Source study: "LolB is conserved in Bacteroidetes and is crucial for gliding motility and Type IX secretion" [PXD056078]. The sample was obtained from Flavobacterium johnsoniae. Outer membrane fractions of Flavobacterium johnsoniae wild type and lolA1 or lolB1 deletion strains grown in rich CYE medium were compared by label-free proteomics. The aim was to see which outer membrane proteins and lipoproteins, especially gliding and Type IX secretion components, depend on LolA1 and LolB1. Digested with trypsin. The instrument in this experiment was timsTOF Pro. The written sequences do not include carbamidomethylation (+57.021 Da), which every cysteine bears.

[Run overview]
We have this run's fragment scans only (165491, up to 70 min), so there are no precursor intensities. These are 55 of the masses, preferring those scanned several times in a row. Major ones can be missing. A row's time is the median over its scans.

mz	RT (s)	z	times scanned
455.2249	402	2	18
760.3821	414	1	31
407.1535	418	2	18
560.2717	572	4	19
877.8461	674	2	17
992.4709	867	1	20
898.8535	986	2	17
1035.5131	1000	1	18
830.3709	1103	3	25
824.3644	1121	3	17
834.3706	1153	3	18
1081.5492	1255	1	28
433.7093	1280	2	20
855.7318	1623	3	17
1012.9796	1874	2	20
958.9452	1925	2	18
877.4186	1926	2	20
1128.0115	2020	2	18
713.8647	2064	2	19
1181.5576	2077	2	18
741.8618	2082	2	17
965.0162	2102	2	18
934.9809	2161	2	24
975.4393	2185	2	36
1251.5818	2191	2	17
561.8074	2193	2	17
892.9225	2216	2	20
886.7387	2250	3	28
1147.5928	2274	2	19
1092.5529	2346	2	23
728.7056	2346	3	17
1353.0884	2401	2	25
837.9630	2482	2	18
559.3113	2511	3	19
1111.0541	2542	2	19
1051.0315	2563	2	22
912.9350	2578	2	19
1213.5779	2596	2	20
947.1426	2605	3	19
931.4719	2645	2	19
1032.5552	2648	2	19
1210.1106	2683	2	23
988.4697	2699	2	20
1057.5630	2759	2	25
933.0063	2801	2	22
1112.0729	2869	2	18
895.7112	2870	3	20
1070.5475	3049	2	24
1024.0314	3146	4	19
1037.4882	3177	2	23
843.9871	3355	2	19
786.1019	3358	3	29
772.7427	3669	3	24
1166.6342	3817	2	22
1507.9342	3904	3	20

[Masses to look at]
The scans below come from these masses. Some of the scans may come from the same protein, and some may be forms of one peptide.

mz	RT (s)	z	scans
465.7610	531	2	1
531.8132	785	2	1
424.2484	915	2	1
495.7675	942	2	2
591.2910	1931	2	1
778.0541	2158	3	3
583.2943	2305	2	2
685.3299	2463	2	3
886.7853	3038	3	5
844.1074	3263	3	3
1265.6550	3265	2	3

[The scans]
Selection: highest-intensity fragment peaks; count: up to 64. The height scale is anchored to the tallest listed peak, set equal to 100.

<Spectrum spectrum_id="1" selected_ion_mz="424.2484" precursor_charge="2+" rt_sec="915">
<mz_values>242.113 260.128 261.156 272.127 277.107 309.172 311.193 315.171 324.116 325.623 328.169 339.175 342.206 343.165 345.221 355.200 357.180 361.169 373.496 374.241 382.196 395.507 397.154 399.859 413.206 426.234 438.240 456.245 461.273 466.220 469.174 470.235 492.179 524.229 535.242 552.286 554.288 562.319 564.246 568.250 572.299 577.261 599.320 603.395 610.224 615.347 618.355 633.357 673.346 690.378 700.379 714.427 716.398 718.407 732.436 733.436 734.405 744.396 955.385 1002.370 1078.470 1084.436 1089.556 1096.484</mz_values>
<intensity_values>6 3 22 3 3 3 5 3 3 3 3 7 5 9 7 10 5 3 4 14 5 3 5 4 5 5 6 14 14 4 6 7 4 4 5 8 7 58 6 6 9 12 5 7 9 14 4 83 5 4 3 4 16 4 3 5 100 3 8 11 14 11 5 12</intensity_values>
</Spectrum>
Possible peptides:
  ITATSLNK, secure
Source protein: ABC transporter, permease/ATP-binding protein (SAMN05444388_11538, A0A1M6TKT4)
What each peak is: 261.156 y2; 361.169 TATS internal; 374.241 y3; 456.245 b5-H2O; 461.273 y4; 562.319 y5; 615.347 y6-H2O; 633.357 y6; 716.398 y7-H2O; 734.405 y7

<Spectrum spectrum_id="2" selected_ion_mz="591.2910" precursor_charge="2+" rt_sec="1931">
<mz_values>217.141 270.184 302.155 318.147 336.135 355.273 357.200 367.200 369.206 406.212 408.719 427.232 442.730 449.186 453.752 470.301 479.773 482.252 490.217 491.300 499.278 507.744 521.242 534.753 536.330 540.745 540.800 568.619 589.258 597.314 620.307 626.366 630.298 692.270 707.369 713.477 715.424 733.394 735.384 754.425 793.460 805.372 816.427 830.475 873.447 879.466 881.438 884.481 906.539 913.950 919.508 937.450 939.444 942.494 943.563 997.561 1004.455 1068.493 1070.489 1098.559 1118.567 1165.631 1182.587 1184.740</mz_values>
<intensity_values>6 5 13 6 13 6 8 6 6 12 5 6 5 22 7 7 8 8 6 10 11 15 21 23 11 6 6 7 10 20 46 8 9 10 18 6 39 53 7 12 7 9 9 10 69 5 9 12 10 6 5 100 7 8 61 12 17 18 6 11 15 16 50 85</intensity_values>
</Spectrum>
Possible peptides:
  LMGM[Oxidation]LVDCVK, secure
Source protein: ABC transporter, permease/ATP-binding protein (SAMN05444388_11538, A0A1M6TKT4)
What each peak is: 217.141 a2; 302.155 b3; 318.147 GM[Oxidation]L internal; 367.200 y6++; 406.212 y3; 449.186 b4; 521.242 y4; 534.753 y9++; 620.307 y5; 733.394 y6; 816.427 y7-CH4SO; 873.447 y8-CH4SO; 937.450 y8; 1068.493 y9

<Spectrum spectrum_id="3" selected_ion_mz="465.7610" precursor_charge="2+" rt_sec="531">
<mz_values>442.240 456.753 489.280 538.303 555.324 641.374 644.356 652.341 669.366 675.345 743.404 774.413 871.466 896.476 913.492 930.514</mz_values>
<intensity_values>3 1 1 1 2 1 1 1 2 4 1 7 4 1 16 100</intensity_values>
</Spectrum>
Possible peptides:
  RVGELNSR, secure
Source protein: ABC transporter, permease/ATP-binding protein (SAMN05444388_11538, A0A1M6TKT4)
What each peak is: 442.240 b4; 456.753 precursor-H2O++; 489.280 y4; 538.303 b5-NH3; 555.324 b5; 641.374 a6; 652.341 b6-NH3; 669.366 b6; 675.345 y6; 774.413 y7; 930.514 precursor

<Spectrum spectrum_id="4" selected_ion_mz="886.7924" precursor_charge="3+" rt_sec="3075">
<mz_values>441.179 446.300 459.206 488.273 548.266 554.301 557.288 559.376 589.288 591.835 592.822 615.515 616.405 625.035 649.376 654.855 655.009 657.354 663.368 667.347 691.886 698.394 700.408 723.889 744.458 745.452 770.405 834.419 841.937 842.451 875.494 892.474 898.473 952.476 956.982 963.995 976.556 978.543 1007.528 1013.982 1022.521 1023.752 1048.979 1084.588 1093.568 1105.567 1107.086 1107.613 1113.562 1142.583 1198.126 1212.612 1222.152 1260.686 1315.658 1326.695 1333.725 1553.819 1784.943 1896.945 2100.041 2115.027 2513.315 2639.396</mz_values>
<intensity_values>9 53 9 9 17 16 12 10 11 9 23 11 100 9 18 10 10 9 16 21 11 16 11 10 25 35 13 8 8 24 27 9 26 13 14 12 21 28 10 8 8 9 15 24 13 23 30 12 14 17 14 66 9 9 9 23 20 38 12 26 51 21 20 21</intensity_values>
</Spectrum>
Possible peptides:
  KVQDQVAESQVIVEETMQGISIVK, probable
Source protein: ABC transporter, permease/ATP-binding protein (SAMN05444388_11538, A0A1M6TKT4)
What each peak is: 446.300 y4; 548.266 b10-H2O++; 557.288 b10++; 559.376 y5; 616.405 y6; 654.855 b12-NH3++; 663.368 b12++; 667.347 y12++; 698.394 b6; 723.889 y13++; 744.458 y7; 841.937 b15++; 875.494 y8; 892.474 b16++; 898.473 b8; 976.556 y9; 1107.086 b20++; 1113.562 b10; 1198.126 b22-H2O++; 1212.612 b11; 1333.725 y12; 1553.819 b14; 1896.945 b17-H2O; 2100.041 b19; 2513.315 y23-NH3

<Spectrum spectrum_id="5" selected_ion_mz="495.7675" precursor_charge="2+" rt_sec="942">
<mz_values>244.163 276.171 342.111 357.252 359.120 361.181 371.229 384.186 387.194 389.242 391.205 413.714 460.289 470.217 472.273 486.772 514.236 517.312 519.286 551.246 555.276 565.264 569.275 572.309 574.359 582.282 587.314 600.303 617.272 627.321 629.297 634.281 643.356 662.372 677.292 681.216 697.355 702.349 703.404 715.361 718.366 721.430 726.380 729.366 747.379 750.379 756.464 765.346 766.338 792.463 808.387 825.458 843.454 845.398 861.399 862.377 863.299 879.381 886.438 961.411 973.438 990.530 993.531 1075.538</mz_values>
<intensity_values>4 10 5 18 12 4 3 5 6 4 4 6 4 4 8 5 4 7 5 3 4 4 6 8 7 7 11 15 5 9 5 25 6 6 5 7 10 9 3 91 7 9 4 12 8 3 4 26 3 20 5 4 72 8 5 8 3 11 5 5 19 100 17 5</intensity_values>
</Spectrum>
Possible peptides:
  FKENDLPK, secure
Source protein: ABC transporter, permease/ATP-binding protein (SAMN05444388_11538, A0A1M6TKT4)
What each peak is: 244.163 y2; 276.171 b2; 357.252 y3; 359.120 END internal; 413.714 b7-H2O++; 472.273 y4; 634.281 b5; 697.355 y6-H2O; 715.361 y6; 729.366 b6-H2O; 747.379 b6; 825.458 y7-H2O; 843.454 y7

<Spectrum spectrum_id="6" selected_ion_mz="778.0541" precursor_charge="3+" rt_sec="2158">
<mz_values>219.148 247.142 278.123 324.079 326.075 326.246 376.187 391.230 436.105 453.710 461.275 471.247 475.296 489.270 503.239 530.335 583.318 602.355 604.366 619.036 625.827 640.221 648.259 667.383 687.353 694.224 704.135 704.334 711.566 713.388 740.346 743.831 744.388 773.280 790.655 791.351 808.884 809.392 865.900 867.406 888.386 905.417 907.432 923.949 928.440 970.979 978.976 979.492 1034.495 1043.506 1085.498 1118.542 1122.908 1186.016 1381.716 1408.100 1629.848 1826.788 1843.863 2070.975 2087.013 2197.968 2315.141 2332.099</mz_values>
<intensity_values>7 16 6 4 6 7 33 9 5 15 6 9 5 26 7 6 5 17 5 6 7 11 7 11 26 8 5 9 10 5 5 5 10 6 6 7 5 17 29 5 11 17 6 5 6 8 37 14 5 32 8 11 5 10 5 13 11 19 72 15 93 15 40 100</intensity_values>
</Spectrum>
Possible peptides:
  VFELLDENPEKINSNSNQNK, probable
Source protein: ABC transporter, permease/ATP-binding protein (SAMN05444388_11538, A0A1M6TKT4)
What each peak is: 219.148 a2; 247.142 b2; 376.187 b3; 461.275 a4; 471.247 ELLD internal; 489.270 b4; 602.355 b5; 704.334 y6; 791.351 y7; 865.900 y15++; 888.386 y8-NH3; 905.417 y8; 978.976 y17++; 1034.495 y18-H2O++; 1043.506 y18++; 1843.863 y16

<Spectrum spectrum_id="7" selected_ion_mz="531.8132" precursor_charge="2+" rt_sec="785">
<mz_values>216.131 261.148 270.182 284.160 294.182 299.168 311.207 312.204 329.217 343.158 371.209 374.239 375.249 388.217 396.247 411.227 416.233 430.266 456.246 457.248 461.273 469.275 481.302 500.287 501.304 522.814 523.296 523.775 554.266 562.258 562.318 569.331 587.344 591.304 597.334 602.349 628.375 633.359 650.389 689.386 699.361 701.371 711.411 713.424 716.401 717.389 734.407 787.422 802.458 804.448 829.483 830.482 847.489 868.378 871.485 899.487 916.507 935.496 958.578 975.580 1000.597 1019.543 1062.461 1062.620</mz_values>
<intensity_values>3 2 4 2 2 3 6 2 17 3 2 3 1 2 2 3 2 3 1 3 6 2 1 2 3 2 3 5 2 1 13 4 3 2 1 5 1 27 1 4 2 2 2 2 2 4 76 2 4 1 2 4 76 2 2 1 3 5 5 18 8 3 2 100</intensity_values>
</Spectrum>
Against scan 1, the neutral mass is about 215.13 Da heavier. Recurring here: scan 1's y3, y4, y5, y6 and y7.
Possible peptides:
  SKITATSLNK, secure
Source protein: ABC transporter, permease/ATP-binding protein (SAMN05444388_11538, A0A1M6TKT4)
What each peak is: 216.131 b2; 311.207 b3-H2O; 329.217 b3; 374.239 y3; 430.266 b4; 461.273 y4; 501.304 b5; 522.814 precursor-H2O++; 523.296 precursor-NH3++; 562.318 y5; 602.349 b6; 633.359 y6; 689.386 b7; 716.401 y7-H2O; 717.389 y7-NH3; 734.407 y7; 802.458 b8; 829.483 y8-H2O; 847.489 y8; 899.487 b9-NH3; 916.507 b9; 975.580 y9; 1062.620 precursor

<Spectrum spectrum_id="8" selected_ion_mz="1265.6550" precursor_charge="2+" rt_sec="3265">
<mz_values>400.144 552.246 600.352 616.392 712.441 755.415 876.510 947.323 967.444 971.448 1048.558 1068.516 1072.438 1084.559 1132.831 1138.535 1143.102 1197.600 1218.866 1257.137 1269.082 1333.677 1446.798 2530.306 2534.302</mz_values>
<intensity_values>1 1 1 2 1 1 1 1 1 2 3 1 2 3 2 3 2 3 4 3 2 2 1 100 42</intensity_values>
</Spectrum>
Possible peptides:
  VQDQVAESQVIVEETMQGISIVK, uncertain
Source protein: ABC transporter, permease/ATP-binding protein (SAMN05444388_11538, A0A1M6TKT4), if the peptide is right
What each peak is: 616.392 y6; 967.444 b9-H2O; 1143.102 y21-H2O++; 1197.600 b11; 1257.137 precursor-NH3++; 1333.677 y12; 1446.798 y13; 2530.306 precursor

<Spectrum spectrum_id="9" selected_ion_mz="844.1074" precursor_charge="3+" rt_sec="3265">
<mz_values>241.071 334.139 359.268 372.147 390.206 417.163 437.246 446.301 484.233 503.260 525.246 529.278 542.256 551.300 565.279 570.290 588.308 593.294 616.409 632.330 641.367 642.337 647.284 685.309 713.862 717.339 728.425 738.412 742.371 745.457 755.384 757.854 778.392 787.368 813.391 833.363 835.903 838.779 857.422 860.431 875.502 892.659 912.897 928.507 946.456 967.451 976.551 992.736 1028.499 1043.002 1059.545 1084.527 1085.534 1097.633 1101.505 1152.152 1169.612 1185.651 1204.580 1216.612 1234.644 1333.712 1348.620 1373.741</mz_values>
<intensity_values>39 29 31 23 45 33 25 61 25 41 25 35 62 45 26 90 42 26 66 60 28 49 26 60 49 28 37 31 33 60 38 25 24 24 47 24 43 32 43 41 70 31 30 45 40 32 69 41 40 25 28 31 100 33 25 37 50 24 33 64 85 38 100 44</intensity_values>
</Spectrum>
Relative to scan 4, this peptide measures about 128.06 Da lighter. Recurring here: that scan's y4, y6, y8, y9 and y12.
Possible peptides:
  VQDQVAESQVIVEETMQGISIVK, probable
Source protein: ABC transporter, permease/ATP-binding protein (SAMN05444388_11538, A0A1M6TKT4)
What each peak is: 359.268 y3; 446.301 y4; 570.290 b5; 616.409 y6; 857.422 b8; 875.502 y8; 967.451 b9-H2O; 976.551 y9; 1084.527 b10; 1216.612 y11-H2O; 1234.644 y11; 1333.712 y12

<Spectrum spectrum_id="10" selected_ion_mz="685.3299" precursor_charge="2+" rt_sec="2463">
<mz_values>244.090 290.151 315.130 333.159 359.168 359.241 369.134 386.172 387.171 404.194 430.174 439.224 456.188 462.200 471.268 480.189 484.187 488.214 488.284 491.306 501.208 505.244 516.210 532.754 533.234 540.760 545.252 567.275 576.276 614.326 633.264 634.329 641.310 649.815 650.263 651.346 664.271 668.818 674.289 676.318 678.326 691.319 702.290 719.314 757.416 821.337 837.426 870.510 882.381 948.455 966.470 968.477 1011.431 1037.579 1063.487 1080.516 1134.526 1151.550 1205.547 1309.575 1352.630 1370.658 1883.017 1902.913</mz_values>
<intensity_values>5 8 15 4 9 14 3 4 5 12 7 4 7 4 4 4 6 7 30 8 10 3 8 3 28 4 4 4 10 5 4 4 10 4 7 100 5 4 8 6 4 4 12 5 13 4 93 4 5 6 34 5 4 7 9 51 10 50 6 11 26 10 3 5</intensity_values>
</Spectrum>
Possible peptides:
  AFANEWYEIAR, secure
Source protein: ABC transporter, permease/ATP-binding protein (SAMN05444388_11538, A0A1M6TKT4)
What each peak is: 290.151 b3; 315.130 ANE internal; 333.159 FAN internal; 359.241 y3; 387.171 b4-NH3; 404.194 b4; 430.174 NEW internal; 462.200 FANE internal; 488.284 y4; 501.208 ANEW internal; 505.244 a5; 516.210 b5-NH3; 533.234 b5; 540.760 y8++; 567.275 y9-H2O++; 576.276 y9++; 649.815 y10++; 651.346 y5; 691.319 a6; 702.290 b6-NH3; 719.314 b6; 837.426 y6; 882.381 b7; 948.455 y7-H2O; 966.470 y7; 1011.431 b8; 1063.487 y8-NH3; 1080.516 y8; 1134.526 y9-NH3; 1151.550 y9

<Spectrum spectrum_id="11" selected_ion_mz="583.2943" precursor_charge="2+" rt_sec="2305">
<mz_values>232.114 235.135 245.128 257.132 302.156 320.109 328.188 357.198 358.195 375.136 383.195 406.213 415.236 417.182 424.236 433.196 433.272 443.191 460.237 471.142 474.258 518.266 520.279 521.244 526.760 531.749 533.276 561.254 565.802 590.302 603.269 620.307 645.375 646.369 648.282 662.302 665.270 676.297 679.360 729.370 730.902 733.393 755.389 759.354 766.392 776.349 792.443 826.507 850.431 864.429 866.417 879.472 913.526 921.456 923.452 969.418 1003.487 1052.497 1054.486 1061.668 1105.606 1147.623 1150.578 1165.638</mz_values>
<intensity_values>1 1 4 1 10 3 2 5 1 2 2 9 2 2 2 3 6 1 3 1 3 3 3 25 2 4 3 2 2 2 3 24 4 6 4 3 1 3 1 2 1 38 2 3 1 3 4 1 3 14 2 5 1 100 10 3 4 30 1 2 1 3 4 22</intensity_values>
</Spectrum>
Compared with scan 2, the neutral mass is about 15.99 Da lighter. Recurring here: that scan's b3, y3, y4, y5 and y6. Shifted by that mass, divided by the ion's charge: scan 2's b4 to 433.196, y8 to 921.456, y9 to 1052.497, y9++ to 526.760.
Possible peptides:
  LMGMLVDCVK, secure
Source protein: ABC transporter, permease/ATP-binding protein (SAMN05444388_11538, A0A1M6TKT4)
What each peak is: 245.128 b2; 302.156 b3; 320.109 MGM internal; 328.188 LVD internal; 358.195 y6-H2O++; 375.136 VDC internal; 406.213 y3; 433.196 b4; 521.244 y4; 526.760 y9++; 603.269 y5-NH3; 620.307 y5; 733.393 y6; 864.429 y7; 921.456 y8; 1052.497 y9

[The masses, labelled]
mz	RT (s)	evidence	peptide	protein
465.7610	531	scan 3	RVGELNSR	ABC transporter, permease/ATP-binding protein (A0A1M6TKT4)
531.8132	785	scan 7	SKITATSLNK	ABC transporter, permease/ATP-binding protein (A0A1M6TKT4)
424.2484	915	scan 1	ITATSLNK	ABC transporter, permease/ATP-binding protein (A0A1M6TKT4)
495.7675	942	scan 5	FKENDLPK	ABC transporter, permease/ATP-binding protein (A0A1M6TKT4)
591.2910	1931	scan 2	LMGM[Oxidation]LVDCVK	ABC transporter, permease/ATP-binding protein (A0A1M6TKT4)
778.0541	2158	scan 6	VFELLDENPEKINSNSNQNK	ABC transporter, permease/ATP-binding protein (A0A1M6TKT4)
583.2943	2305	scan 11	LMGMLVDCVK	ABC transporter, permease/ATP-binding protein (A0A1M6TKT4)
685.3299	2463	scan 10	AFANEWYEIAR	ABC transporter, permease/ATP-binding protein (A0A1M6TKT4)
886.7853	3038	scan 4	KVQDQVAESQVIVEETMQGISIVK	ABC transporter, permease/ATP-binding protein (A0A1M6TKT4)
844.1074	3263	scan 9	VQDQVAESQVIVEETMQGISIVK	ABC transporter, permease/ATP-binding protein (A0A1M6TKT4)
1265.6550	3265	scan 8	VQDQVAESQVIVEETMQGISIVK (uncertain)	ABC transporter, permease/ATP-binding protein (A0A1M6TKT4), if the peptide is right

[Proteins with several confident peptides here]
- Scans 1, 2, 3, 4, 5, 6, 7, 9, 10 and 11: 9 peptides of ABC transporter, permease/ATP-binding protein (SAMN05444388_11538, A0A1M6TKT4). These scans cover residues 4-21, 56-65, 128-135, 203-237 and 326-345 of its 594 residues. Scan 8 may belong here too.